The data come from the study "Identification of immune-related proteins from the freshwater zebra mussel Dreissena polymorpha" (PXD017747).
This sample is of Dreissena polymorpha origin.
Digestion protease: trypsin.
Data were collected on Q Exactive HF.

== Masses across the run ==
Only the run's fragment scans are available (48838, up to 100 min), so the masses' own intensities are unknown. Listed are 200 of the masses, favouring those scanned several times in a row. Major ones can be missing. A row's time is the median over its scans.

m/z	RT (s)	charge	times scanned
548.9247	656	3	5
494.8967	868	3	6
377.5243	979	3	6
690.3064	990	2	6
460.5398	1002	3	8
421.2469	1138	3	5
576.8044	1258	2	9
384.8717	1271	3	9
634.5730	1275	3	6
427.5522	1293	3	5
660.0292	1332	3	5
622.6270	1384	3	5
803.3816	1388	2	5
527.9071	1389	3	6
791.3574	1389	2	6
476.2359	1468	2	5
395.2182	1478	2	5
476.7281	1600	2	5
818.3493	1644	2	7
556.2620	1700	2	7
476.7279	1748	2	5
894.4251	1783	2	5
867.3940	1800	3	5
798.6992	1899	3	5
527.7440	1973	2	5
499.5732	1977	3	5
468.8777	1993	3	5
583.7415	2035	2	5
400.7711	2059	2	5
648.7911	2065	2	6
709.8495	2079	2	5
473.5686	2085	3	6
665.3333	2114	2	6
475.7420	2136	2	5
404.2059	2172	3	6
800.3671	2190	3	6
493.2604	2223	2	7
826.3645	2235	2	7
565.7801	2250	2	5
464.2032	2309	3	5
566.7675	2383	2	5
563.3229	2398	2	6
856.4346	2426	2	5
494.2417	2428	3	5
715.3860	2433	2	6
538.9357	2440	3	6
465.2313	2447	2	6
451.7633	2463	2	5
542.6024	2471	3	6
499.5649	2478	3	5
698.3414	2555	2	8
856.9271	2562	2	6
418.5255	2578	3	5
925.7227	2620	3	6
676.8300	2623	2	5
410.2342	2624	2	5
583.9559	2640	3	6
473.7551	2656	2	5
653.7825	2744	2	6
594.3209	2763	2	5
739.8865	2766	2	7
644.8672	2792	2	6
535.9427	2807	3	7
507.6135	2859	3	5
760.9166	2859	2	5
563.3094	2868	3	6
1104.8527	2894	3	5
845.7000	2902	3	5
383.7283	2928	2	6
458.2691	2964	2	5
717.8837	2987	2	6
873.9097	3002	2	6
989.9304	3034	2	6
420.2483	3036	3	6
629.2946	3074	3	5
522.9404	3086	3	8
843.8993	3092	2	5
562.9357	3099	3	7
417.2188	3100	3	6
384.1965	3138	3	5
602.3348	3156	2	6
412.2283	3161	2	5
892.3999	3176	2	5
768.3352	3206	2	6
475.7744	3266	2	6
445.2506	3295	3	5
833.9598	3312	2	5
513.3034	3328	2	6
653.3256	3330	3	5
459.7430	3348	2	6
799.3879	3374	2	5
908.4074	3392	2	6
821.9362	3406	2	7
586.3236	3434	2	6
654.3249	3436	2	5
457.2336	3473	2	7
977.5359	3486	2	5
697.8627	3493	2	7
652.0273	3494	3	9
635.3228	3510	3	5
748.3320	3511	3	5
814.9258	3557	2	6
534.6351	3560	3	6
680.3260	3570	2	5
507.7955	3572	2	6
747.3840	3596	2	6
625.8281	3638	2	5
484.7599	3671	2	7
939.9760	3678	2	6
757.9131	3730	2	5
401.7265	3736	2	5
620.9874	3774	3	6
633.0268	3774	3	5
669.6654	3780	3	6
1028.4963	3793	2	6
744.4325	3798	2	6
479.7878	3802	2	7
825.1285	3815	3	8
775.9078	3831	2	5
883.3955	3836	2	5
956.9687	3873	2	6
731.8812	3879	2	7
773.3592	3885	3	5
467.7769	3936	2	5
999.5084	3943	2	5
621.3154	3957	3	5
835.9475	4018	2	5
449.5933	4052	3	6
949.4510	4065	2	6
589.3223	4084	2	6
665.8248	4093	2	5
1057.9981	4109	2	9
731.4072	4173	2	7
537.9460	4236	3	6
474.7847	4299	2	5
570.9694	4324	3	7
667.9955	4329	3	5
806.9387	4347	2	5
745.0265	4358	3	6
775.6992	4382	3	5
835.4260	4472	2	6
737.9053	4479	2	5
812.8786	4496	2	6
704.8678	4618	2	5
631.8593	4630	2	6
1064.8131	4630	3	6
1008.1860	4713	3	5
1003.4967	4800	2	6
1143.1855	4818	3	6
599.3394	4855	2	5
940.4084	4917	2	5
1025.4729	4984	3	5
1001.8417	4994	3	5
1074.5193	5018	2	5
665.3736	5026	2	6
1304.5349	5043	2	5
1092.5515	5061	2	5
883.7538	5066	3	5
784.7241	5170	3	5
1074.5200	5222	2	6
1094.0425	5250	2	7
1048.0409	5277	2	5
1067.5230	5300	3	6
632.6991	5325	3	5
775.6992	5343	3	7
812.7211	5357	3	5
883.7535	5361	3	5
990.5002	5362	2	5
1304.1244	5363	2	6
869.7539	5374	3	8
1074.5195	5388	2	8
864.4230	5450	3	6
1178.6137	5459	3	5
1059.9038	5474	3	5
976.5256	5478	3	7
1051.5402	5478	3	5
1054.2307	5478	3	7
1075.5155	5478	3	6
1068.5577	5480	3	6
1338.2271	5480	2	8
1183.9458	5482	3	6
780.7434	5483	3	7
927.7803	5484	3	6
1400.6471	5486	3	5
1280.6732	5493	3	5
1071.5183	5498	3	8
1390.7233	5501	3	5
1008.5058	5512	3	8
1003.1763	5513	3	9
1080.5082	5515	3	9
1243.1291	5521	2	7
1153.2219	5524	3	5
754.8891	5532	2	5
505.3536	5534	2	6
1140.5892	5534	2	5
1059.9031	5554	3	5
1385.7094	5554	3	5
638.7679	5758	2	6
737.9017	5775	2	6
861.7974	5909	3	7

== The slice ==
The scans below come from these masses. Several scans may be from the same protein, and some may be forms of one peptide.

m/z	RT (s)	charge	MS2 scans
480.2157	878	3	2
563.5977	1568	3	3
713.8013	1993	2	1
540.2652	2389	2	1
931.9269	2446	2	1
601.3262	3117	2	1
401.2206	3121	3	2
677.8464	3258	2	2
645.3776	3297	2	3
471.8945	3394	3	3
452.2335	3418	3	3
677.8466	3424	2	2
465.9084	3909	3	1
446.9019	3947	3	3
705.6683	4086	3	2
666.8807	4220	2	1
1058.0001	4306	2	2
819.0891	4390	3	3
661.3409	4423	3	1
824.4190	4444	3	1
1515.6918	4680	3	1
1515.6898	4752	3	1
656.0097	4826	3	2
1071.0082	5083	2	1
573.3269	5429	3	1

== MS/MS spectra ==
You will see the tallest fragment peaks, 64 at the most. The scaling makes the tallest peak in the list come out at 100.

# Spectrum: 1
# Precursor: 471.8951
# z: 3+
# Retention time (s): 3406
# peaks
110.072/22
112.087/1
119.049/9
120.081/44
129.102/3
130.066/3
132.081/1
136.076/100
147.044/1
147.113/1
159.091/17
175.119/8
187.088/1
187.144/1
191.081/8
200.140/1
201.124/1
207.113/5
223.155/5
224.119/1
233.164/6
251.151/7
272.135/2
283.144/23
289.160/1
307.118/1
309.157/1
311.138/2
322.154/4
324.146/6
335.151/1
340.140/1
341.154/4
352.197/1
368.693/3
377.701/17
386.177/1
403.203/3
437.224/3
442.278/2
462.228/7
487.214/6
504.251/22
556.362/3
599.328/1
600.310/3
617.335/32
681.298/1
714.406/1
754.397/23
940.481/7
What it could be:
* YFYWHLTNNR (confidence 0.99)
Annotation:
| m/z | ion |
|---|---|
| 136.076 | immonium Y |
| 120.081 | immonium F |
| 617.335 | y5 |
| 283.144 | a2 |
| 754.397 | y6 |
| 504.251 | y4 |
| 110.072 | immonium H |
| 159.091 | immonium W |
| 377.701 | y6++ |
| 175.119 | y1 |
| 462.228 | y7-NH3++ |
| 251.151 | int(HL) |
| 940.481 | y7 |
| 324.146 | int(WH) |
| 223.155 | int(HL-CO) |
| 403.203 | y3 |
| 368.693 | y6-H2O++ |
| 600.310 | y5-NH3 |
| 311.138 | b2 |
| 272.135 | y2-NH3 |
| 599.328 | y5-H2O |
| 289.160 | y2 |
| 352.197 | int(HLT) |
| 112.087 | immonium R-NH3 |
| 386.177 | y3-NH3 |

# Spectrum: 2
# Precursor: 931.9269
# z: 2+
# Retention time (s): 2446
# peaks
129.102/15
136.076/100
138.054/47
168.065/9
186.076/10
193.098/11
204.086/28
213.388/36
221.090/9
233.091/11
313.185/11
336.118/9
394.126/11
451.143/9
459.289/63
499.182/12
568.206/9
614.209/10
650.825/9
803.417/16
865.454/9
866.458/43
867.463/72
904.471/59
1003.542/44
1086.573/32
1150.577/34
What it could be:
* YGYDDVM[Oxidation]VTTENPSKK (confidence 0.99)
Annotation:
| m/z | ion |
|---|---|
| 136.076 | immonium Y |
| 459.289 | y4 |
| 904.471 | y8 |
| 1003.542 | y9 |
| 1150.577 | y10 |
| 1086.573 | y10-CH4SO |
| 803.417 | y7 |
| 129.102 | y1-H2O |
| 499.182 | b4 |
| 394.126 | int(YDD) |
| 313.185 | int(PSK) |
| 193.098 | a2 |
| 614.209 | b5 |
| 451.143 | int(GYDD) |
| 221.090 | b2 |
| 336.118 | int(GYD) |

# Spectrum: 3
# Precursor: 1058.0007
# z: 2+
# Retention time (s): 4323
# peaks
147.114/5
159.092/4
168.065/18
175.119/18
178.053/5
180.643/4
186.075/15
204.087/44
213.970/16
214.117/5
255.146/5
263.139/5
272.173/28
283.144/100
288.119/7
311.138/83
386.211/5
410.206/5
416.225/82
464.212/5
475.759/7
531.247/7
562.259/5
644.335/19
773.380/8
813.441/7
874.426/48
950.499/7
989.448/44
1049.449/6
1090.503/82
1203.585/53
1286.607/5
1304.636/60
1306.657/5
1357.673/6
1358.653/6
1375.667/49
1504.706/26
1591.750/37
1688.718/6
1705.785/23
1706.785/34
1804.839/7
What it could be:
* FYVNSEATLTDTELDGSPR (confidence 0.99)
Annotation:
| m/z | ion |
|---|---|
| 283.144 | a2 |
| 311.138 | b2 |
| 416.225 | y4 |
| 1090.503 | y10 |
| 1304.636 | y12 |
| 1203.585 | y11 |
| 1375.667 | y13 |
| 874.426 | y8 |
| 989.448 | y9 |
| 1591.750 | y15 |
| 1706.785 | y16 isotope |
| 272.173 | y2 |
| 1504.706 | y14 |
| 1705.785 | y16 |
| 644.335 | y6 |
| 175.119 | y1 |
| 773.380 | y7 |
| 531.247 | y5 |
| 1804.839 | y17 |
| 288.119 | int(SEA) |
| 1357.673 | y13-H2O |
| 1358.653 | y13-NH3 |
| 410.206 | b3 |
| 214.117 | int(VN) |
| 1286.607 | y12-H2O |
| 255.146 | y2-NH3 |
| 263.139 | int(YV) |
| 464.212 | int(YVNS) |

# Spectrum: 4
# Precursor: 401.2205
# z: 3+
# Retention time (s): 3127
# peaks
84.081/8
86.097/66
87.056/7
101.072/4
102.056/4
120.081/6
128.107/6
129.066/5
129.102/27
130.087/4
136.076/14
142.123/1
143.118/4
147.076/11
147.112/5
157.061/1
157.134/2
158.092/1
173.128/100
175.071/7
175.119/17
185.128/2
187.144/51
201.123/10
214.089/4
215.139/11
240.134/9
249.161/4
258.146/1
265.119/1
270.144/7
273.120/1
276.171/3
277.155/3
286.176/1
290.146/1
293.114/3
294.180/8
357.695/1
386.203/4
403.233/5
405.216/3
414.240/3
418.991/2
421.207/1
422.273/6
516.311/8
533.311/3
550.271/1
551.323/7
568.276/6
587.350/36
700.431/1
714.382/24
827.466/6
What it could be:
* SLSSIYEKFK (confidence 0.99)
Annotation:
| m/z | ion |
|---|---|
| 173.128 | a2 |
| 86.097 | immonium L/I |
| 129.102 | y1-H2O |
| 714.382 | y5 |
| 136.076 | immonium Y |
| 147.076 | int(SS-CO) |
| 201.123 | b2 |
| 240.134 | int(EK-H2O) |
| 294.180 | y2 |
| 84.081 | immonium K-NH3 |
| 175.071 | int(SS) |
| 270.144 | b3-H2O |
| 551.323 | y4 |
| 568.276 | int(YEKF) |
| 120.081 | immonium F |
| 422.273 | y3 |
| 827.466 | y6 |
| 147.112 | y1 |
| 102.056 | immonium E |
| 130.087 | y1-NH3 |
| 405.216 | int(EKF) |
| 293.114 | int(YE) |
| 276.171 | y2-H2O |
| 533.311 | y4-H2O |
| 277.155 | y2-NH3 |
| 414.240 | y6++ |
| 421.207 | int(YEK) |
| 157.061 | int(SS-H2O) |
| 265.119 | int(YE-CO) |
| 357.695 | y5++ |
| 258.146 | int(EK) |

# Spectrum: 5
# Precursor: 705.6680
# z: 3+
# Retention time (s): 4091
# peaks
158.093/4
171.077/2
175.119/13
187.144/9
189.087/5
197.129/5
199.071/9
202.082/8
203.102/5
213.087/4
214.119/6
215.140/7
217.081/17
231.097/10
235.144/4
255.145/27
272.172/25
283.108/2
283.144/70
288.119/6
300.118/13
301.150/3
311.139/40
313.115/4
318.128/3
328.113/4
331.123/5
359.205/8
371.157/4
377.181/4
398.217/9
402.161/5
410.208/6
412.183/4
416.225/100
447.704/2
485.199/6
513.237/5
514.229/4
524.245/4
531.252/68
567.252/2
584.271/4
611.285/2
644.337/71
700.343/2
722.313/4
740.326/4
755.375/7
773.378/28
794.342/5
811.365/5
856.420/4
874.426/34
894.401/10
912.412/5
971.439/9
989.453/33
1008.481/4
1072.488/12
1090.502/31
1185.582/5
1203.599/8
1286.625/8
Same neutral mass as scan 3, in a different charge state, but 4 min earlier. The peaks in common include that scan's y2, y4, y5, y6, y7, y8, y9 and y10.
What it could be:
* FYVNSEATLTDTELDGSPR (confidence 0.99)
Annotation:
| m/z | ion |
|---|---|
| 416.225 | y4 |
| 644.337 | y6 |
| 283.144 | a2 |
| 531.252 | y5 |
| 311.139 | b2 |
| 874.426 | y8 |
| 989.453 | y9 |
| 1090.502 | y10 |
| 773.378 | y7 |
| 255.145 | y2-NH3 |
| 272.172 | y2 |
| 217.081 | int(SE) |
| 300.118 | int(TDT-H2O) |
| 175.119 | y1 |
| 1072.488 | y10-H2O |
| 894.401 | b8-H2O |
| 231.097 | int(TE) |
| 187.144 | int(TL-CO) |
| 971.439 | y9-H2O |
| 398.217 | y4-H2O |
| 199.071 | int(SE-H2O) |
| 359.205 | y3 |
| 202.082 | int(NS) |
| 1286.625 | y12-H2O |
| 755.375 | y7-H2O |
| 215.140 | int(TL) |
| 410.208 | b3 |
| 214.119 | int(VN) |
| 288.119 | int(SEA) |
| 203.102 | int(TE-CO) |
| 197.129 | int(TL-H2O) |
| 189.087 | int(SE-CO) |
| 794.342 | b7-NH3 |
| 402.161 | int(NSEA) |
| 513.237 | y5-H2O |
| 1185.582 | y11-H2O |
| 811.365 | b7 |
| 912.412 | b8 |
| 331.123 | int(NSE) |
| 213.087 | int(TE-H2O) |
| 377.181 | int(YVN) |
| 740.326 | b6 |
| 313.115 | int(NSE-H2O) |
| 722.313 | b6-H2O |
| 158.093 | y1-NH3 |
| 856.420 | y8-H2O |
| 514.229 | y5-NH3 |
| 318.128 | int(TDT) |
| 301.150 | int(VNS) |
| 611.285 | b5 |

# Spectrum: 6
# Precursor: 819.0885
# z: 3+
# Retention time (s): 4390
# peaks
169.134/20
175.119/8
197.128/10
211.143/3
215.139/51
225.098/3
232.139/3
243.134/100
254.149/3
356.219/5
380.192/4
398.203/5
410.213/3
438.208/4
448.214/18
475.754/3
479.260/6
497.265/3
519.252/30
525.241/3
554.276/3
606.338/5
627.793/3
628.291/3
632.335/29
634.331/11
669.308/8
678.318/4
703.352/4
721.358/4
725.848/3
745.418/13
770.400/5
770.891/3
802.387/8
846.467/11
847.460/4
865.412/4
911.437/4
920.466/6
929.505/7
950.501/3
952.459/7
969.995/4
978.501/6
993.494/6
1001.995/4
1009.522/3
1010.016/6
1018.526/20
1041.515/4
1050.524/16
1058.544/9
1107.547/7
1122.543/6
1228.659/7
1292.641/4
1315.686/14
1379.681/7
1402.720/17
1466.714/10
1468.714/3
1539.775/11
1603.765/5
What it could be:
* LEIPVGGSVHSSGIEM[Oxidation]TLLAGSER (confidence 0.99)
Annotation:
| m/z | ion |
|---|---|
| 243.134 | b2 |
| 215.139 | a2 |
| 519.252 | y5 |
| 632.335 | y6 |
| 1018.526 | y21-CH4SO++ |
| 169.134 | int(PV-CO) |
| 448.214 | y4 |
| 1402.720 | y14-CH4SO |
| 1050.524 | y21++ |
| 1315.686 | b14-H2O |
| 745.418 | y7 |
| 846.467 | y8 |
| 1539.775 | y15-CH4SO |
| 197.128 | int(PV) |
| 1466.714 | y14 |
| 1058.544 | y10-CH4SO |
| 175.119 | y1 |
| 802.387 | y15++ |
| 952.459 | y19++ |
| 1379.681 | y13 |
| 1228.659 | y12-CH4SO |
| 929.505 | y9-CH4SO |
| 993.494 | y9 |
| 920.466 | y19-CH4SO++ |
| 1122.543 | y10 |
| 398.203 | int(PVGGS) |
| 1603.765 | y15 |
| 356.219 | b3 |
| 1041.515 | y21-H2O++ |
| 969.995 | y20-CH4SO++ |
| 1292.641 | y12 |
| 1001.995 | y20++ |
| 254.149 | int(PVG) |
| 211.143 | int(IP) |
| 225.098 | int(HS) |

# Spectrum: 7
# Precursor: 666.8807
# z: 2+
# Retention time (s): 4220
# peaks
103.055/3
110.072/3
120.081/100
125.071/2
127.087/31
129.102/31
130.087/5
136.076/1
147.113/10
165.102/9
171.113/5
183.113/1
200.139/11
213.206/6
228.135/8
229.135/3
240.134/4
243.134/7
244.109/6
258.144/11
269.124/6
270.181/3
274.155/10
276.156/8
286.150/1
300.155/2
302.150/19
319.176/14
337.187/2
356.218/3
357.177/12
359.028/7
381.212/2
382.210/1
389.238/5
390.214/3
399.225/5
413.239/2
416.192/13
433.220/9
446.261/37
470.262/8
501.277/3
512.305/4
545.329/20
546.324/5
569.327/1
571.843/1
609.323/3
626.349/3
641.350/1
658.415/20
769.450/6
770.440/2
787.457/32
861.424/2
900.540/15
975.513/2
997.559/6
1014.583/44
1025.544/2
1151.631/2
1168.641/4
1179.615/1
What it could be:
* FK[Carbamyl]NIELVGLEK (confidence 0.90)
Annotation:
| m/z | ion |
|---|---|
| 120.081 | immonium F |
| 1014.583 | y9 |
| 446.261 | y4 |
| 787.457 | y7 |
| 129.102 | y1-H2O |
| 545.329 | y5 |
| 658.415 | y6 |
| 302.150 | b2-NH3 |
| 900.540 | y8 |
| 319.176 | b2 |
| 416.192 | b3-NH3 |
| 357.177 | int(NIE) |
| 200.139 | int(NI-CO) |
| 258.144 | y2-H2O |
| 147.113 | y1 |
| 433.220 | b3 |
| 228.135 | int(NI) |
| 276.156 | y2 |
| 470.262 | int(NIEL) |
| 243.134 | int(IE) |
| 769.450 | y7-H2O |
| 997.559 | y9-NH3 |
| 130.087 | y1-NH3 |
| 399.225 | int(ELVG) |
| 389.238 | y3 |
| 171.113 | int(GL) |
| 1168.641 | b10-H2O |
| 270.181 | int(LVG) |
| 356.218 | int(IEL) |
| 300.155 | int(GLE) |
| 286.150 | int(K[Carbamyl]N) |

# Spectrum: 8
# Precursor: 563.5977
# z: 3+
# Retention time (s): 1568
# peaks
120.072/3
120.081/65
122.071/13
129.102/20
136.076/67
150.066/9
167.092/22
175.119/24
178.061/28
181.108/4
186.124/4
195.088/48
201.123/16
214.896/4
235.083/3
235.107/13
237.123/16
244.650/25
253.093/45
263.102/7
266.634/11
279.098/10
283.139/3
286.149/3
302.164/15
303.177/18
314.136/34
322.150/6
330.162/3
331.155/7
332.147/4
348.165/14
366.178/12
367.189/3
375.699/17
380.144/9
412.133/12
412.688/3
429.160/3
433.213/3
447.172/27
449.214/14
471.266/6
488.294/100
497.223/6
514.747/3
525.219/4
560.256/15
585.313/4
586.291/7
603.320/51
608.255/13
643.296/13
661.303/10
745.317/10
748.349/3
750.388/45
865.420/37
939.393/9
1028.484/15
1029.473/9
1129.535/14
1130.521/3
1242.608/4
What it could be:
* GHHDITYDFDGKQR (confidence 0.99)
Annotation:
| m/z | ion |
|---|---|
| 488.294 | y4 |
| 136.076 | immonium Y |
| 120.081 | immonium F |
| 603.320 | y5 |
| 195.088 | b2 |
| 253.093 | int(HD) |
| 750.388 | y6 |
| 865.420 | y7 |
| 314.136 | b3-H2O |
| 447.172 | b4 |
| 244.650 | y4++ |
| 175.119 | y1 |
| 167.092 | a2 |
| 303.177 | y2 |
| 375.699 | y6++ |
| 302.164 | y5++ |
| 1028.484 | y8 |
| 560.256 | b5 |
| 1129.535 | y9 |
| 643.296 | b6-H2O |
| 235.107 | int(DF-CO) |
| 366.178 | int(HDI) |
| 661.303 | b6 |
| 279.098 | int(YD) |
| 380.144 | int(TYD) |
| 939.393 | b8 |
| 263.102 | int(DF) |
| 331.155 | b6++ |
| 586.291 | y5-NH3 |
| 322.150 | b6-H2O++ |
| 471.266 | y4-NH3 |
| 585.313 | y5-H2O |
| 1242.608 | y10 |
| 332.147 | b3 |
| 186.124 | int(GK) |
| 433.213 | y7++ |
| 286.149 | y2-NH3 |
| 412.688 | b7++ |
| 514.747 | y8++ |
| 367.189 | y6-NH3++ |
| 429.160 | b4-H2O |

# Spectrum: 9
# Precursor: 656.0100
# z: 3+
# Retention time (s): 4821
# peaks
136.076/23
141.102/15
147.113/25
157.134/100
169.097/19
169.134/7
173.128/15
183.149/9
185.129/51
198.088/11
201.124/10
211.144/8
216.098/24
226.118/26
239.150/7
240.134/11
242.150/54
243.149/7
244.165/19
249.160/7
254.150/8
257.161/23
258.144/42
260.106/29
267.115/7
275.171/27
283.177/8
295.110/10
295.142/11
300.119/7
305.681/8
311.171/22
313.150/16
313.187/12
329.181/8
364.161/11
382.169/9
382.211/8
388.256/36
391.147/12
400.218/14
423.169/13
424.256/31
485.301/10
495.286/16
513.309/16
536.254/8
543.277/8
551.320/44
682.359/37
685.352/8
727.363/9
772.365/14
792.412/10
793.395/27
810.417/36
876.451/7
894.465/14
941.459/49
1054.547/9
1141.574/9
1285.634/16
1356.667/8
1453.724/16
What it could be:
* ALGASLPAGSSLMQMYLQK (confidence 0.99)
Annotation:
| m/z | ion |
|---|---|
| 157.134 | a2 |
| 242.150 | b3 |
| 185.129 | b2 |
| 941.459 | y7 |
| 551.320 | y4 |
| 258.144 | y2-NH3 |
| 682.359 | y5 |
| 388.256 | y3 |
| 810.417 | y6 |
| 260.106 | int(MQ) |
| 793.395 | y6-NH3 |
| 275.171 | y2 |
| 226.118 | int(PAG) |
| 147.113 | y1 |
| 216.098 | int(GAS) |
| 136.076 | immonium Y |
| 257.161 | y2-H2O |
| 169.097 | int(PA) |
| 313.150 | int(PAGS) |
| 513.309 | b6 |
| 1285.634 | y11 |
| 1453.724 | y13 |
| 173.128 | int(SL-CO) |
| 141.102 | int(PA-CO) |
| 894.465 | b11-H2O |
| 400.218 | b5 |
| 423.169 | int(QMY) |
| 391.147 | int(MQM) |
| 313.187 | b4 |
| 198.088 | int(GAS-H2O) |
| 295.110 | int(MY) |
| 201.124 | int(SL) |
| 727.363 | y13++ |
| 1141.574 | y9 |
| 183.149 | int(LP-CO) |
| 1054.547 | y8 |
| 382.211 | b5-H2O |
| 1356.667 | y12 |
| 329.181 | int(LGAS) |
| 536.254 | int(QMYL) |
| 211.144 | int(LP) |
| 267.115 | int(MY-CO) |

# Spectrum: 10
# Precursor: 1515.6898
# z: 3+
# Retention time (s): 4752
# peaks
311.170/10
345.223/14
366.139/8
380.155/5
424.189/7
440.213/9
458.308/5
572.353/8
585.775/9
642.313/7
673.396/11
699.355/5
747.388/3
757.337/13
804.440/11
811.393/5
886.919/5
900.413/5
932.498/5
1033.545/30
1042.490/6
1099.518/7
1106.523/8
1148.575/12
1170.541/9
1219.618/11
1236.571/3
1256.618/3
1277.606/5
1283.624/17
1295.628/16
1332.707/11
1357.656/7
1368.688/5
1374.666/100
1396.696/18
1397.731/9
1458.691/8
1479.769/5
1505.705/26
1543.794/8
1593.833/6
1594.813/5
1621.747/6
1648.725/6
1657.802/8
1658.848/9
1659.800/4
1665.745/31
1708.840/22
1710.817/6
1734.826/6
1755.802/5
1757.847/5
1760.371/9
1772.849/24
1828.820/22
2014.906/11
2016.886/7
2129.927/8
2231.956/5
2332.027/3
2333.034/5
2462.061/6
What it could be:
* M[Oxidation]YLLHHSGSQILFNDPNVETTDWYC[Carbamidomethyl]MPEDTQMTNIIGR picked at isotope +2 (confidence 0.95)
Annotation:
| m/z | ion |
|---|---|
| 1374.666 | y12 |
| 1665.745 | y14 |
| 1033.545 | y9 |
| 1505.705 | y13 |
| 1772.849 | b15 |
| 1828.820 | y15 |
| 1708.840 | b15-CH4SO |
| 1396.696 | b12 |
| 1283.624 | b11 |
| 345.223 | y3 |
| 1148.575 | y10 |
| 2014.906 | y16 |
| 1332.707 | b12-CH4SO |
| 673.396 | y6 |
| 1219.618 | b11-CH4SO |
| 804.440 | y7 |
| 311.170 | int(PNV) |
| 585.775 | b10++ |
| 1170.541 | b10 |
| 440.213 | int(PNVE) |
| 1657.802 | b14 |
| 1106.523 | b19++ |
| 1543.794 | b13 |
| 572.353 | y5 |
| 2129.927 | y17 |
| 642.313 | b11++ |
| 424.189 | b3 |
| 1357.656 | y12-NH3 |
| 1621.747 | y27-H2O++ |
| 1042.490 | b9 |
| 1648.725 | y14-NH3 |
| 811.393 | b6 |
| 458.308 | y4 |
| 932.498 | y8 |
| 886.919 | b15++ |
| 1479.769 | b13-CH4SO |
| 2333.034 | y19 isotope |
| 1755.802 | b15-NH3 |
| 1277.606 | y11 |
| 2332.027 | y19 |

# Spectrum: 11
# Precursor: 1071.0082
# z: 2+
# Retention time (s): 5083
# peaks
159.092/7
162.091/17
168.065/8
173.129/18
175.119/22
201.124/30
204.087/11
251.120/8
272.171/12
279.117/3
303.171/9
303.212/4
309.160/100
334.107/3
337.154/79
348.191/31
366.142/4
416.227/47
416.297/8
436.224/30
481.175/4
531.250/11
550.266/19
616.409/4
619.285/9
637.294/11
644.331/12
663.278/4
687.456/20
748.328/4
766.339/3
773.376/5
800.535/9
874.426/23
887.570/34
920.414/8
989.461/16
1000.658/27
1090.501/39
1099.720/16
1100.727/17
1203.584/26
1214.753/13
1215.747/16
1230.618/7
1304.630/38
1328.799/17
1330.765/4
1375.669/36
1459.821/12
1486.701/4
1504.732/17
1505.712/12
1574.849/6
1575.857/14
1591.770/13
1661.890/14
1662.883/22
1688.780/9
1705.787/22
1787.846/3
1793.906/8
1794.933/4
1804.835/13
Relative to scan 3, this peptide measures about 26.01 Da heavier. Recurring here: that scan's y9, y10, y11, y12, y13, y14, y16 and y17. Moved by the same mass: that scan's b2 to 337.154, b3 to 436.224.
What it could be:
* [Delta:H(2)C(2)]-FYVNSEATLTDTELDGSPR (confidence 0.80)
* none of these (confidence 0.20)
Annotation:
| m/z | ion |
|---|---|
| 309.160 | a2 |
| 337.154 | b2 |
| 416.227 | y4 |
| 1090.501 | y10 |
| 1304.630 | y12 |
| 1375.669 | y13 |
| 436.224 | b3 |
| 1203.584 | y11 |
| 874.426 | y8 |
| 175.119 | y1 |
| 1705.787 | y16 |
| 550.266 | b4 |
| 1504.732 | y14 |
| 989.461 | y9 |
| 1804.835 | y17 |
| 272.171 | y2 |
| 644.331 | y6 |
| 637.294 | b5 |
| 531.250 | y5 |
| 619.285 | b5-H2O |
| 1688.780 | y16-NH3 |
| 920.414 | b8-H2O |
| 773.376 | y7 |
| 748.328 | b6-H2O |
| 1486.701 | y14-H2O |
| 766.339 | b6 |
| 1787.846 | y17-NH3 |

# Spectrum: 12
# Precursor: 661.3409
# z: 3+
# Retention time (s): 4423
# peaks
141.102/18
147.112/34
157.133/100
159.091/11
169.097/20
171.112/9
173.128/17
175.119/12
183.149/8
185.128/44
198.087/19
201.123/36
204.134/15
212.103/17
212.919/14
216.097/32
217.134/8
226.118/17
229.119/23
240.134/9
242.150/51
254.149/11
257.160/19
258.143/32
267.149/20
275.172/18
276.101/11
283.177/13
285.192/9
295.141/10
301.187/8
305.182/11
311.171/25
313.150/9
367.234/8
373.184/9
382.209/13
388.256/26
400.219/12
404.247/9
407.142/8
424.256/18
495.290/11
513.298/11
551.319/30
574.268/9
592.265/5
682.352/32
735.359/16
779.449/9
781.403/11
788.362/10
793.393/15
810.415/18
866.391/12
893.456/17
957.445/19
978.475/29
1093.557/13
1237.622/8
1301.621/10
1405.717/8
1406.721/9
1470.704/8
Compared with scan 9, this peptide measures about 15.99 Da heavier. The peaks in common include scan 9's b5, b6, y1, y2, y3, y4, y5 and y6. Shifted by that mass, divided by the ion's charge: that scan's y7 to 957.445, y11 to 1301.621, y13++ to 735.359.
What it could be:
* ALGASLPAGSSLM[Oxidation]QMYLQK (confidence 0.99)
Annotation:
| m/z | ion |
|---|---|
| 157.133 | a2 |
| 242.150 | b3 |
| 185.128 | b2 |
| 201.123 | int(SL) |
| 147.112 | y1 |
| 216.097 | int(GAS) |
| 682.352 | y5 |
| 258.143 | y2-NH3 |
| 551.319 | y4 |
| 388.256 | y3 |
| 169.097 | int(PA) |
| 957.445 | y7 |
| 198.087 | int(GAS-H2O) |
| 257.160 | y2-H2O |
| 275.172 | y2 |
| 141.102 | int(PA-CO) |
| 810.415 | y6 |
| 226.118 | int(PAG) |
| 173.128 | int(SL-CO) |
| 893.456 | y7-CH4SO |
| 735.359 | y13++ |
| 793.393 | y6-NH3 |
| 382.209 | b5-H2O |
| 400.219 | b5 |
| 276.101 | int(M[Oxidation]Q) |
| 495.290 | b6-H2O |
| 513.298 | b6 |
| 1301.621 | y11 |
| 313.150 | int(PAGS) |
| 1406.721 | y13-CH4SO isotope |
| 171.112 | int(LG) |
| 1405.717 | y13-CH4SO |
| 1237.622 | y11-CH4SO |
| 407.142 | int(M[Oxidation]QM) |

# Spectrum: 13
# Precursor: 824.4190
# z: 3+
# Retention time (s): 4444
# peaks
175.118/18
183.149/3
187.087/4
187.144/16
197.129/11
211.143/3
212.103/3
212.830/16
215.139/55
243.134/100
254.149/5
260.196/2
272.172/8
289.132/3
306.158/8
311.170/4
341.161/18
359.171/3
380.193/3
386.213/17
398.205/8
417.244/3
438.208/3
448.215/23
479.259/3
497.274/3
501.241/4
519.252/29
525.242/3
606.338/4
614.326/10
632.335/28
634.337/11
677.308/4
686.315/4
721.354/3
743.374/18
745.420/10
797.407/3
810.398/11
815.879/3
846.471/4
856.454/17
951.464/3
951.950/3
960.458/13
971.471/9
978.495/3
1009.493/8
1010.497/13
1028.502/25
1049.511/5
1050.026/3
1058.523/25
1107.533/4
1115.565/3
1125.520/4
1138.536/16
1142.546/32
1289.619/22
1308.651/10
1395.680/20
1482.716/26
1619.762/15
Against scan 6, this peptide measures about 15.99 Da heavier. The peaks in common include that scan's b2, y1, y4, y5, y6, y7 and y8. Moved by the same mass: that scan's y9 to 1009.493, y10 to 1138.536, y12 to 1308.651, y13 to 1395.680, y14 to 1482.716.
What it could be:
* LEIPVGGSVHSSGIEM[Dioxidation]TLLAGSER (confidence 0.90)
Annotation:
| m/z | ion |
|---|---|
| 243.134 | b2 |
| 215.139 | a2 |
| 519.252 | y5 |
| 632.335 | y6 |
| 1482.716 | y14 |
| 1058.523 | y21++ |
| 448.215 | y4 |
| 1395.680 | y13 |
| 175.118 | y1 |
| 1138.536 | y10 |
| 1619.762 | y15 |
| 960.458 | y19++ |
| 197.129 | int(PV) |
| 810.398 | y15++ |
| 614.326 | y6-H2O |
| 745.420 | y7 |
| 1308.651 | y12 |
| 1009.493 | y9 |
| 398.205 | int(PVGGS) |
| 254.149 | int(PVG) |
| 1049.511 | y21-H2O++ |
| 501.241 | y5-H2O |
| 846.471 | y8 |
| 311.170 | int(PVGG) |
| 951.464 | y19-H2O++ |
| 1050.026 | y21-NH3++ |
| 951.950 | y19-NH3++ |
| 183.149 | int(IP-CO) |
| 497.274 | int(PVGGSV) |
| 211.143 | int(IP) |

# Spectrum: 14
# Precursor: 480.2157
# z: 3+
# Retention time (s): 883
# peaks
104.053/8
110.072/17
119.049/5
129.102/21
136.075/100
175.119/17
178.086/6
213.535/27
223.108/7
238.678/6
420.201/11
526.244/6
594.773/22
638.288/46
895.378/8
What it could be:
* YSHRAEGSMMNR (confidence 0.99)
Annotation:
| m/z | ion |
|---|---|
| 136.075 | immonium Y |
| 594.773 | y10++ |
| 110.072 | immonium H |
| 175.119 | y1 |
| 420.201 | y3 |
| 104.053 | immonium M |
| 895.378 | y8 |
| 223.108 | a2 |
| 526.244 | y9++ |

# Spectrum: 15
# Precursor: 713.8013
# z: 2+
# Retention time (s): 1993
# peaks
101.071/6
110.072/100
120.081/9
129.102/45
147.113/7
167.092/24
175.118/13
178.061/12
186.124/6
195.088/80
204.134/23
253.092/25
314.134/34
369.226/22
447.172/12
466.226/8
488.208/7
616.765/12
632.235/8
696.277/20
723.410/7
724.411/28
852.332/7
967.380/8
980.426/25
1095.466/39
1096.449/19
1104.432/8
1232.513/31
Relative to scan 8, this peptide measures about 262.18 Da lighter. The peaks in common include that scan's b2 and b4. Shifted by that mass: scan 8's y10 to 980.426 (y8 here).
What it could be:
* GHHDITYDFDGK with a sodium ion in place of a proton (+21.982 Da); the site is not settled (confidence 0.90)
Annotation:
| m/z | ion |
|---|---|
| 110.072 | immonium H |
| 195.088 | b2 |
| 129.102 | y1-H2O |
| 1095.466 | y9 |
| 314.134 | b3-H2O |
| 1232.513 | y10 |
| 253.092 | int(HD) |
| 980.426 | y8 |
| 167.092 | a2 |
| 204.134 | y2 |
| 616.765 | y10++ |
| 447.172 | b4 |
| 120.081 | immonium F |
| 466.226 | y4 |
| 147.113 | y1 |
| 186.124 | y2-H2O |

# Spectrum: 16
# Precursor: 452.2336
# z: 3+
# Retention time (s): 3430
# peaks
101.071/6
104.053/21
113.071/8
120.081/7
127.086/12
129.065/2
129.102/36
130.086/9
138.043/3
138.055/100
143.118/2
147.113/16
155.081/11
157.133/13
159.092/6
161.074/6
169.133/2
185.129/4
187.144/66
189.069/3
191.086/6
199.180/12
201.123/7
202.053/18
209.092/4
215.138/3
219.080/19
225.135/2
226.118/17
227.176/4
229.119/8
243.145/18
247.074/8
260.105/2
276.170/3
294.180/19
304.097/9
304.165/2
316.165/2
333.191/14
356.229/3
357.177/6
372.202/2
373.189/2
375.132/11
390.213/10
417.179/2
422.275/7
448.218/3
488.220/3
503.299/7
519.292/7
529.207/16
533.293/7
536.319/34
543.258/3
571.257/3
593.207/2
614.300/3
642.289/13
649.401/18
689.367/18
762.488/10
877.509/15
What it could be:
* AM[Oxidation]AGMDLINKFK (confidence 0.99)
Annotation:
| m/z | ion |
|---|---|
| 129.102 | y1-H2O |
| 536.319 | y4 |
| 104.053 | immonium M |
| 294.180 | y2 |
| 219.080 | b2 |
| 649.401 | y5 |
| 226.118 | b3-CH4SO |
| 147.113 | y1 |
| 529.207 | b6-CH4SO |
| 877.509 | y7 |
| 642.289 | b7-CH4SO |
| 375.132 | int(AGMD) |
| 155.081 | b2-CH4SO |
| 390.213 | int(NKF) |
| 762.488 | y6 |
| 304.097 | int(GMD) |
| 130.086 | y1-NH3 |
| 422.275 | y3 |
| 120.081 | immonium F |
| 503.299 | int(INKF) |
| 533.293 | y9++ |
| 519.292 | y4-NH3 |
| 191.086 | a2 |
| 276.170 | y2-H2O |
| 356.229 | int(INK) |
| 417.179 | int(GMDL) |
| 593.207 | b6 |
| 260.105 | int(AGM) |

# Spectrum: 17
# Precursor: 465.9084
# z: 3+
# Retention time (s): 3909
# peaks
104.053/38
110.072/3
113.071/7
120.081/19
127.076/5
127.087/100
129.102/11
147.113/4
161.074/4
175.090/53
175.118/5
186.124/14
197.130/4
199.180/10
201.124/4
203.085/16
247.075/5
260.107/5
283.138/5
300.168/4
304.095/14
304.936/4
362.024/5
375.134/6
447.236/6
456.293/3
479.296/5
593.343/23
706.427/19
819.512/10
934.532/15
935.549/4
What it could be:
* AMAGMDLINK[Carbamidomethyl]FK (confidence 0.75)
* none of these (confidence 0.25)
Annotation:
| m/z | ion |
|---|---|
| 175.090 | a2 |
| 104.053 | immonium M |
| 593.343 | y4 |
| 706.427 | y5 |
| 120.081 | immonium F |
| 203.085 | b2 |
| 934.532 | y7 |
| 304.095 | int(GMD) |
| 129.102 | y1-H2O |
| 819.512 | y6 |
| 375.134 | int(AGMD) |
| 447.236 | int(NK[Carbamidomethyl]F) |
| 260.107 | int(MAG) |
| 479.296 | y3 |
| 247.075 | int(MD) |
| 300.168 | int(NK[Carbamidomethyl]) |
| 147.113 | y1 |

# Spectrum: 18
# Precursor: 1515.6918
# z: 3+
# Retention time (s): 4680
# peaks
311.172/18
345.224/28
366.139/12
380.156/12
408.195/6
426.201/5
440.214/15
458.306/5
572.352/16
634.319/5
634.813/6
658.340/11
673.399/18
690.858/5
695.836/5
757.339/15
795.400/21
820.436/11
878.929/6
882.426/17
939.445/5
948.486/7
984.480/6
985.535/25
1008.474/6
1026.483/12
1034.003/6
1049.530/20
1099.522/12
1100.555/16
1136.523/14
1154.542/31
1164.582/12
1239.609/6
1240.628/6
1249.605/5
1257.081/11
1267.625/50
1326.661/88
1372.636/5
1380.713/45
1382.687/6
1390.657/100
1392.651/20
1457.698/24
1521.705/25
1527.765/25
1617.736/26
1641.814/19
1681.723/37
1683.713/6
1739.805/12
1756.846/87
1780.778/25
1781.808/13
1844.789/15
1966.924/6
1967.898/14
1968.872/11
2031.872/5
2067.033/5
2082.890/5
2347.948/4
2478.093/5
What it could be:
* MYLLHHSGSQILFNDPNVETTDWYC[Carbamidomethyl]MPEDTQM[Oxidation]TNIIGR picked at isotope +2 (confidence 0.99)
Annotation:
| m/z | ion |
|---|---|
| 1390.657 | y12 |
| 1326.661 | y12-CH4SO |
| 1756.846 | b15 |
| 1267.625 | b11 |
| 1380.713 | b12 |
| 1681.723 | y14 |
| 1154.542 | b10 |
| 345.224 | y3 |
| 1617.736 | y14-CH4SO |
| 1521.705 | y13 |
| 1527.765 | b13 |
| 1457.698 | y13-CH4SO |
| 795.400 | b6 |
| 1049.530 | y9 |
| 1641.814 | b14 |
| 673.399 | y6 |
| 311.172 | int(PNV) |
| 882.426 | b7 |
| 572.352 | y5 |
| 440.214 | int(PNVE) |
| 1844.789 | y15 |
| 1136.523 | b10-H2O |
| 1739.805 | b15-NH3 |
| 1164.582 | y10 |
| 1026.483 | b9 |
| 820.436 | y7 |
| 658.340 | b5 |
| 1257.081 | b22++ |
| 948.486 | y8 |
| 408.195 | b3 |
| 878.929 | b15++ |
| 984.480 | b17++ |
| 1008.474 | b9-H2O |
| 1034.003 | b18++ |
| 1249.605 | b11-H2O |
| 695.836 | y12++ |
| 690.858 | b12++ |
| 1372.636 | y12-H2O |
| 458.306 | y4 |
| 939.445 | b8 |
| 426.201 | int(DPNV) |
| 634.319 | b11++ |
| 2067.033 | b18 |

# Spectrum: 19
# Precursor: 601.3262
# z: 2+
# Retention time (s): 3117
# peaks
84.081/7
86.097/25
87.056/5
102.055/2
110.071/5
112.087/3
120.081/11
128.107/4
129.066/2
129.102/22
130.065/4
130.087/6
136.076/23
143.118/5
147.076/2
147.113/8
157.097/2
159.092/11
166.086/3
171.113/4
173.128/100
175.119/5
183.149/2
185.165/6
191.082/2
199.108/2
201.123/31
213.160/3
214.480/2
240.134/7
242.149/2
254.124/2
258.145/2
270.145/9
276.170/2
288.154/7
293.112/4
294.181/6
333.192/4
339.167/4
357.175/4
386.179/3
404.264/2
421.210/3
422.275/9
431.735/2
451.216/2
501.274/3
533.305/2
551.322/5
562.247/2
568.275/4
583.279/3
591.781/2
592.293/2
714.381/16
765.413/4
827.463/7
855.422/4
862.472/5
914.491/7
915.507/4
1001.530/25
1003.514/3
Same neutral mass as scan 4, in a different charge state and at about the same time. The peaks in common include scan 4's b2, y1, y2, y3, y4, y5 and y6.
What it could be:
* SLSSIYEKFK (confidence 0.99)
Annotation:
| m/z | ion |
|---|---|
| 173.128 | a2 |
| 201.123 | b2 |
| 86.097 | immonium L/I |
| 1001.530 | y8 |
| 136.076 | immonium Y |
| 129.102 | y1-H2O |
| 714.381 | y5 |
| 120.081 | immonium F |
| 422.275 | y3 |
| 270.145 | b3-H2O |
| 147.113 | y1 |
| 84.081 | immonium K-NH3 |
| 914.491 | y7 |
| 288.154 | b3 |
| 827.463 | y6 |
| 240.134 | int(EK-H2O) |
| 294.181 | y2 |
| 130.087 | y1-NH3 |
| 551.322 | y4 |
| 357.175 | b4-H2O |
| 293.112 | int(YE) |
| 568.275 | int(YEKF) |
| 421.210 | int(YEK) |
| 451.216 | int(SSIY) |
| 258.145 | int(EK) |
| 276.170 | y2-H2O |
| 404.264 | y3-H2O |
| 102.055 | immonium E |
| 533.305 | y4-H2O |

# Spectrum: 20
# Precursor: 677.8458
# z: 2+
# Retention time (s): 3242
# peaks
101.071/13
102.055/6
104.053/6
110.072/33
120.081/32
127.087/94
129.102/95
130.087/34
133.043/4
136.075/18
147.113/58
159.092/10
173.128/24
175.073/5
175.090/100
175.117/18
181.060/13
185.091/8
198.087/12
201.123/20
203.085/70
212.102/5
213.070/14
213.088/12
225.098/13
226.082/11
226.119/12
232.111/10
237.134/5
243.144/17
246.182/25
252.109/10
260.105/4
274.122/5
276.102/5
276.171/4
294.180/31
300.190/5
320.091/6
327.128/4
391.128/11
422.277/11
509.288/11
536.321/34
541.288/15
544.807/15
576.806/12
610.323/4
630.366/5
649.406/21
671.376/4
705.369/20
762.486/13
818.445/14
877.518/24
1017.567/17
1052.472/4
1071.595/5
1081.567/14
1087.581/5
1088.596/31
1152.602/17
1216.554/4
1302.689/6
Same neutral mass as scan 16, at another charge, but 3 min earlier. A modification may sit on another residue here, which would move the fragments between the two sites. Recurring here: that scan's y1, y2, y3, y4, y5, y6 and y7.
What it could be:
* AMAGM[Oxidation]DLINKFK (confidence 0.99)
Annotation:
| m/z | ion |
|---|---|
| 175.090 | a2 |
| 129.102 | y1-H2O |
| 203.085 | b2 |
| 147.113 | y1 |
| 130.087 | y1-NH3 |
| 536.321 | y4 |
| 120.081 | immonium F |
| 294.180 | y2 |
| 877.518 | y7 |
| 649.406 | y5 |
| 1017.567 | y9-CH4SO |
| 1152.602 | y10 |
| 243.144 | int(NK) |
| 541.288 | y9++ |
| 544.807 | y10-CH4SO++ |
| 1081.567 | y9 |
| 762.486 | y6 |
| 576.806 | y10++ |
| 422.277 | y3 |
| 509.288 | y9-CH4SO++ |
| 391.128 | int(AGM[Oxidation]D) |
| 320.091 | int(GM[Oxidation]D) |
| 104.053 | immonium M |
| 274.122 | b3 |
| 276.102 | int(AGM[Oxidation]) |
| 276.171 | y2-H2O |
| 260.105 | int(MAG) |

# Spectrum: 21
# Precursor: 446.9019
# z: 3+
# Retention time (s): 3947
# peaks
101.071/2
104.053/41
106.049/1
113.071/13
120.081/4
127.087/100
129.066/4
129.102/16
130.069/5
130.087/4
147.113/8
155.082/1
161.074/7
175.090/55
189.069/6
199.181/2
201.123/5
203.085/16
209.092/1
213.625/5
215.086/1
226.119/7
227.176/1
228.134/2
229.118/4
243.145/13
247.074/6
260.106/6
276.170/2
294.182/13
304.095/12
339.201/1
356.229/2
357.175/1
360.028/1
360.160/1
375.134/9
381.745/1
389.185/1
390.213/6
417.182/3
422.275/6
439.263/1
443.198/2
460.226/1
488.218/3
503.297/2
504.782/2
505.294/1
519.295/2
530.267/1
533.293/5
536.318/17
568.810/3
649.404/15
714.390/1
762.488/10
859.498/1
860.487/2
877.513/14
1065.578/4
Against scan 20, this peptide measures about 15.99 Da lighter. Recurring here: that scan's b2, y1, y2, y3, y4, y5, y6 and y7. Shifted by that mass, divided by the ion's charge: that scan's y9 to 1065.578, y9++ to 533.293, y10++ to 568.810.
What it could be:
* AMAGMDLINKFK (confidence 0.99)
Annotation:
| m/z | ion |
|---|---|
| 175.090 | a2 |
| 104.053 | immonium M |
| 536.318 | y4 |
| 129.102 | y1-H2O |
| 203.085 | b2 |
| 649.404 | y5 |
| 877.513 | y7 |
| 243.145 | int(NK) |
| 294.182 | y2 |
| 304.095 | int(GMD) |
| 762.488 | y6 |
| 375.134 | int(AGMD) |
| 147.113 | y1 |
| 161.074 | int(GM-CO) |
| 422.275 | y3 |
| 189.069 | int(GM) |
| 247.074 | int(MD) |
| 260.106 | int(MAG) |
| 390.213 | int(NKF) |
| 201.123 | int(DL-CO) |
| 533.293 | y9++ |
| 120.081 | immonium F |
| 129.066 | int(AG) |
| 130.087 | y1-NH3 |
| 1065.578 | y9 |
| 229.118 | int(DL) |
| 568.810 | y10++ |
| 417.182 | int(GMDL) |
| 503.297 | int(INKF) |
| 101.071 | int(AG-CO) |
| 228.134 | int(IN) |
| 199.181 | int(LI-CO) |
| 519.295 | y4-NH3 |
| 356.229 | int(INK) |
| 860.487 | y7-NH3 |
| 504.782 | y8++ |
| 276.170 | y2-H2O |
| 360.160 | int(MDL) |
| 439.263 | y7++ |
| 859.498 | y7-H2O |
| 227.176 | int(LI) |
| 381.745 | y6++ |

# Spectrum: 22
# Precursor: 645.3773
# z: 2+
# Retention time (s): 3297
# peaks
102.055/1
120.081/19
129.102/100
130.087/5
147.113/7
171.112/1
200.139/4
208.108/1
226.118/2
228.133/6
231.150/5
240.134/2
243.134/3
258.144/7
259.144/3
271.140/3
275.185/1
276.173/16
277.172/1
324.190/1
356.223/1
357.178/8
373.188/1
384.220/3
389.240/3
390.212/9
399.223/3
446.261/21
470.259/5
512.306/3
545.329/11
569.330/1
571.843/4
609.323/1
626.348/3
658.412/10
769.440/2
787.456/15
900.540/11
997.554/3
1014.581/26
Against scan 7, the neutral mass is about 43.01 Da lighter. The peaks in common include scan 7's y1, y3, y4, y5, y6, y7 and y8. Shifted by that mass: that scan's b2 to 276.173, b3 to 390.212.
What it could be:
* FKNIELVGLEK (confidence 0.99)
Annotation:
| m/z | ion |
|---|---|
| 129.102 | y1-H2O |
| 446.261 | y4 |
| 120.081 | immonium F |
| 276.173 | b2 |
| 787.456 | y7 |
| 545.329 | y5 |
| 900.540 | y8 |
| 658.412 | y6 |
| 390.212 | b3 |
| 357.178 | int(NIE) |
| 258.144 | y2-H2O |
| 147.113 | y1 |
| 228.133 | int(NI) |
| 470.259 | int(NIEL) |
| 130.087 | y1-NH3 |
| 571.843 | y10++ |
| 200.139 | int(NI-CO) |
| 259.144 | b2-NH3 |
| 243.134 | int(IE) |
| 399.223 | int(ELVG) |
| 389.240 | y3 |
| 769.440 | y7-H2O |
| 102.055 | immonium E |
| 171.112 | int(GL) |
| 373.188 | b3-NH3 |

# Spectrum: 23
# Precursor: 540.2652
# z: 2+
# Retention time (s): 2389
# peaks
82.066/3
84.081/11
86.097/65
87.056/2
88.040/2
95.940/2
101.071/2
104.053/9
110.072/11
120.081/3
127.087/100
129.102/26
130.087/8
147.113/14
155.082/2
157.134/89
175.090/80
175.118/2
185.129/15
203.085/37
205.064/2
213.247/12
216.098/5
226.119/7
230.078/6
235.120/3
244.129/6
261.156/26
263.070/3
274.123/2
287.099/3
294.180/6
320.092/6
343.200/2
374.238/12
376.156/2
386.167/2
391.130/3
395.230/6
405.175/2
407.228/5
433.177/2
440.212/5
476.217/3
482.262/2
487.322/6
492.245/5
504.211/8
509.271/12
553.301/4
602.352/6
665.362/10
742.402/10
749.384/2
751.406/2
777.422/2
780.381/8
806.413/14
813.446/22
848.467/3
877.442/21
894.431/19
Against scan 20, this peptide measures about 275.16 Da lighter. The peaks in common include that scan's b2, b3 and y1. Moved by the same mass: that scan's y4 to 261.156 (y2 here), y5 to 374.238 (y3 here), y6 to 487.322 (y4 here), y7 to 602.352 (y5 here), y9 to 806.413 (y7 here).
What it could be:
* AMAGM[Oxidation]DLINK (confidence 0.99)
Annotation:
| m/z | ion |
|---|---|
| 175.090 | a2 |
| 86.097 | immonium L/I |
| 203.085 | b2 |
| 261.156 | y2 |
| 129.102 | y1-H2O |
| 813.446 | y8-CH4SO |
| 877.442 | y8 |
| 806.413 | y7 |
| 147.113 | y1 |
| 374.238 | y3 |
| 84.081 | immonium K-NH3 |
| 104.053 | immonium M |
| 130.087 | y1-NH3 |
| 602.352 | y5 |
| 487.322 | y4 |
| 244.129 | y2-NH3 |
| 320.092 | int(GM[Oxidation]D) |
| 263.070 | int(M[Oxidation]D) |
| 391.130 | int(AGM[Oxidation]D) |
| 88.040 | immonium D |
| 87.056 | immonium N |
| 205.064 | int(GM[Oxidation]) |
| 433.177 | int(GM[Oxidation]DL) |
| 749.384 | y6 |
| 274.123 | b3 |
| 376.156 | int(M[Oxidation]DL) |

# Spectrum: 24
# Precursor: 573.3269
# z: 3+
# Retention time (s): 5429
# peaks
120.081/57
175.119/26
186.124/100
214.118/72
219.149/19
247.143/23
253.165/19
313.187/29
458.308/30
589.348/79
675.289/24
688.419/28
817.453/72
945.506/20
What it could be:
* NVVFISIQEVMVLAR (confidence 0.99)
Annotation:
| m/z | ion |
|---|---|
| 186.124 | a2 |
| 589.348 | y5 |
| 817.453 | y7 |
| 214.118 | b2 |
| 120.081 | immonium F |
| 458.308 | y4 |
| 313.187 | b3 |
| 688.419 | y6 |
| 175.119 | y1 |
| 247.143 | int(VF) |
| 945.506 | y8 |
| 219.149 | int(VF-CO) |

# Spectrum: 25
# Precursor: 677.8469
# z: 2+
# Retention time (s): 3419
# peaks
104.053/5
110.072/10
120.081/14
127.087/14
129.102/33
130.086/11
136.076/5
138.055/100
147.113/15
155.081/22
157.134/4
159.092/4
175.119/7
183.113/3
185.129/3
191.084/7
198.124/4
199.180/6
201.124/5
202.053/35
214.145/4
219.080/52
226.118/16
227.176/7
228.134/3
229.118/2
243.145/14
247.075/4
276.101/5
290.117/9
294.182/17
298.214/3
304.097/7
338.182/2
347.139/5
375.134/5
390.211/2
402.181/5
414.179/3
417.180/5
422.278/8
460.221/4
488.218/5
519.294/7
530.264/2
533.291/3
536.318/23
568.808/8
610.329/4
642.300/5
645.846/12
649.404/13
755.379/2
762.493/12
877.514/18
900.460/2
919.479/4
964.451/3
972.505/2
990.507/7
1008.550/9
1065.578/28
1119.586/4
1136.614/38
Same neutral mass as scan 16, at another charge and at about the same time. Recurring here: scan 16's y1, y2, y3, y4, y5, y6, y7 and y9++.
What it could be:
* AM[Oxidation]AGMDLINKFK (confidence 0.99)
Annotation:
| m/z | ion |
|---|---|
| 219.080 | b2 |
| 1136.614 | y10 |
| 129.102 | y1-H2O |
| 1065.578 | y9 |
| 536.318 | y4 |
| 155.081 | b2-CH4SO |
| 877.514 | y7 |
| 294.182 | y2 |
| 226.118 | b3-CH4SO |
| 147.113 | y1 |
| 243.145 | int(NK) |
| 120.081 | immonium F |
| 649.404 | y5 |
| 645.846 | p-CH4SO++ |
| 762.493 | y6 |
| 130.086 | y1-NH3 |
| 290.117 | b3 |
| 1008.550 | y8 |
| 422.278 | y3 |
| 568.808 | y10++ |
| 304.097 | int(GMD) |
| 227.176 | int(LI) |
| 519.294 | y4-NH3 |
| 191.084 | a2 |
| 199.180 | int(LI-CO) |
| 347.139 | b4 |
| 375.134 | int(AGMD) |
| 201.124 | int(DL-CO) |
| 276.101 | int(M[Oxidation]AG) |
| 104.053 | immonium M |
| 417.180 | int(GMDL) |
| 1119.586 | y10-NH3 |
| 247.075 | int(MD) |
| 228.134 | int(IN) |
| 533.291 | y9++ |
| 414.179 | b5-CH4SO |
| 755.379 | b8-CH4SO |
| 229.118 | int(DL) |
| 390.211 | int(NKF) |

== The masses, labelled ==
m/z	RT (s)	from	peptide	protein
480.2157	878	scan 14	YSHRAEGSMMNR	Vitellogenin domain-containing protein (A0A9D4BFA6)
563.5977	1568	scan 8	GHHDITYDFDGKQR	Vitellogenin domain-containing protein (A0A9D4BFA6)
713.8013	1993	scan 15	GHHDITYDFDGK with a sodium ion in place of a proton (+21.982 Da); the site is not settled	Vitellogenin domain-containing protein (A0A9D4BFA6)
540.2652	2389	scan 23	AMAGM[Oxidation]DLINK	Vitellogenin domain-containing protein (A0A9D4BFA6)
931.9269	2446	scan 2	YGYDDVM[Oxidation]VTTENPSKK	Vitellogenin domain-containing protein (A0A9D4BFA6)
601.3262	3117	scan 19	SLSSIYEKFK	Vitellogenin domain-containing protein (A0A9D4BFA6)
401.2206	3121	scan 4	SLSSIYEKFK	Vitellogenin domain-containing protein (A0A9D4BFA6)
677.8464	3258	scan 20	AMAGM[Oxidation]DLINKFK	Vitellogenin domain-containing protein (A0A9D4BFA6)
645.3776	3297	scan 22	FKNIELVGLEK	Vitellogenin domain-containing protein (A0A9D4BFA6)
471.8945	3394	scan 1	YFYWHLTNNR	Vitellogenin domain-containing protein (A0A9D4BFA6)
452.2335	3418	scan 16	AM[Oxidation]AGMDLINKFK	Vitellogenin domain-containing protein (A0A9D4BFA6)
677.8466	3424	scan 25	AM[Oxidation]AGMDLINKFK	Vitellogenin domain-containing protein (A0A9D4BFA6)
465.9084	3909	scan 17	AMAGMDLINK[Carbamidomethyl]FK (uncertain)	Vitellogenin domain-containing protein (A0A9D4BFA6), if the peptide is right
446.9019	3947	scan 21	AMAGMDLINKFK	Vitellogenin domain-containing protein (A0A9D4BFA6)
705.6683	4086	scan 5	FYVNSEATLTDTELDGSPR	Vitellogenin domain-containing protein (A0A9D4BFA6)
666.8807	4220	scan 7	FK[Carbamyl]NIELVGLEK	Vitellogenin domain-containing protein (A0A9D4BFA6)
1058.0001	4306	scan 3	FYVNSEATLTDTELDGSPR	Vitellogenin domain-containing protein (A0A9D4BFA6)
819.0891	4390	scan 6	LEIPVGGSVHSSGIEM[Oxidation]TLLAGSER	Vitellogenin domain-containing protein (A0A9D4BFA6)
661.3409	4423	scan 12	ALGASLPAGSSLM[Oxidation]QMYLQK	Vitellogenin domain-containing protein (A0A9D4BFA6)
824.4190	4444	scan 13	LEIPVGGSVHSSGIEM[Dioxidation]TLLAGSER	Vitellogenin domain-containing protein (A0A9D4BFA6)
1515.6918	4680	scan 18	MYLLHHSGSQILFNDPNVETTDWYC[Carbamidomethyl]MPEDTQM[Oxidation]TNIIGR picked at isotope +2	Vitellogenin domain-containing protein (A0A9D4BFA6)
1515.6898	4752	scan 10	M[Oxidation]YLLHHSGSQILFNDPNVETTDWYC[Carbamidomethyl]MPEDTQMTNIIGR picked at isotope +2	Vitellogenin domain-containing protein (A0A9D4BFA6)
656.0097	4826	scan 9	ALGASLPAGSSLMQMYLQK	Vitellogenin domain-containing protein (A0A9D4BFA6)
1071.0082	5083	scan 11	[Delta:H(2)C(2)]-FYVNSEATLTDTELDGSPR (uncertain)	Vitellogenin domain-containing protein (A0A9D4BFA6), if the peptide is right
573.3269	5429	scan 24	NVVFISIQEVMVLAR	Vitellogenin domain-containing protein (A0A9D4BFA6)

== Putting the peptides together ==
- Scans 1, 2, 3, 4, 5, 6, 7, 8, 9, 10, 12, 13, 14, 15, 16, 18, 19, 20, 21, 22, 23, 24 and 25: 14 peptides of Vitellogenin domain-containing protein (DPMN_192633, A0A9D4BFA6). These scans cover residues 819-873, 932-955, 963-978, 1005-1042, 1105-1126, 1299-1312, 1379-1388 and 1505-1523 of its 1555 residues. Scans 11 and 17 may belong here too.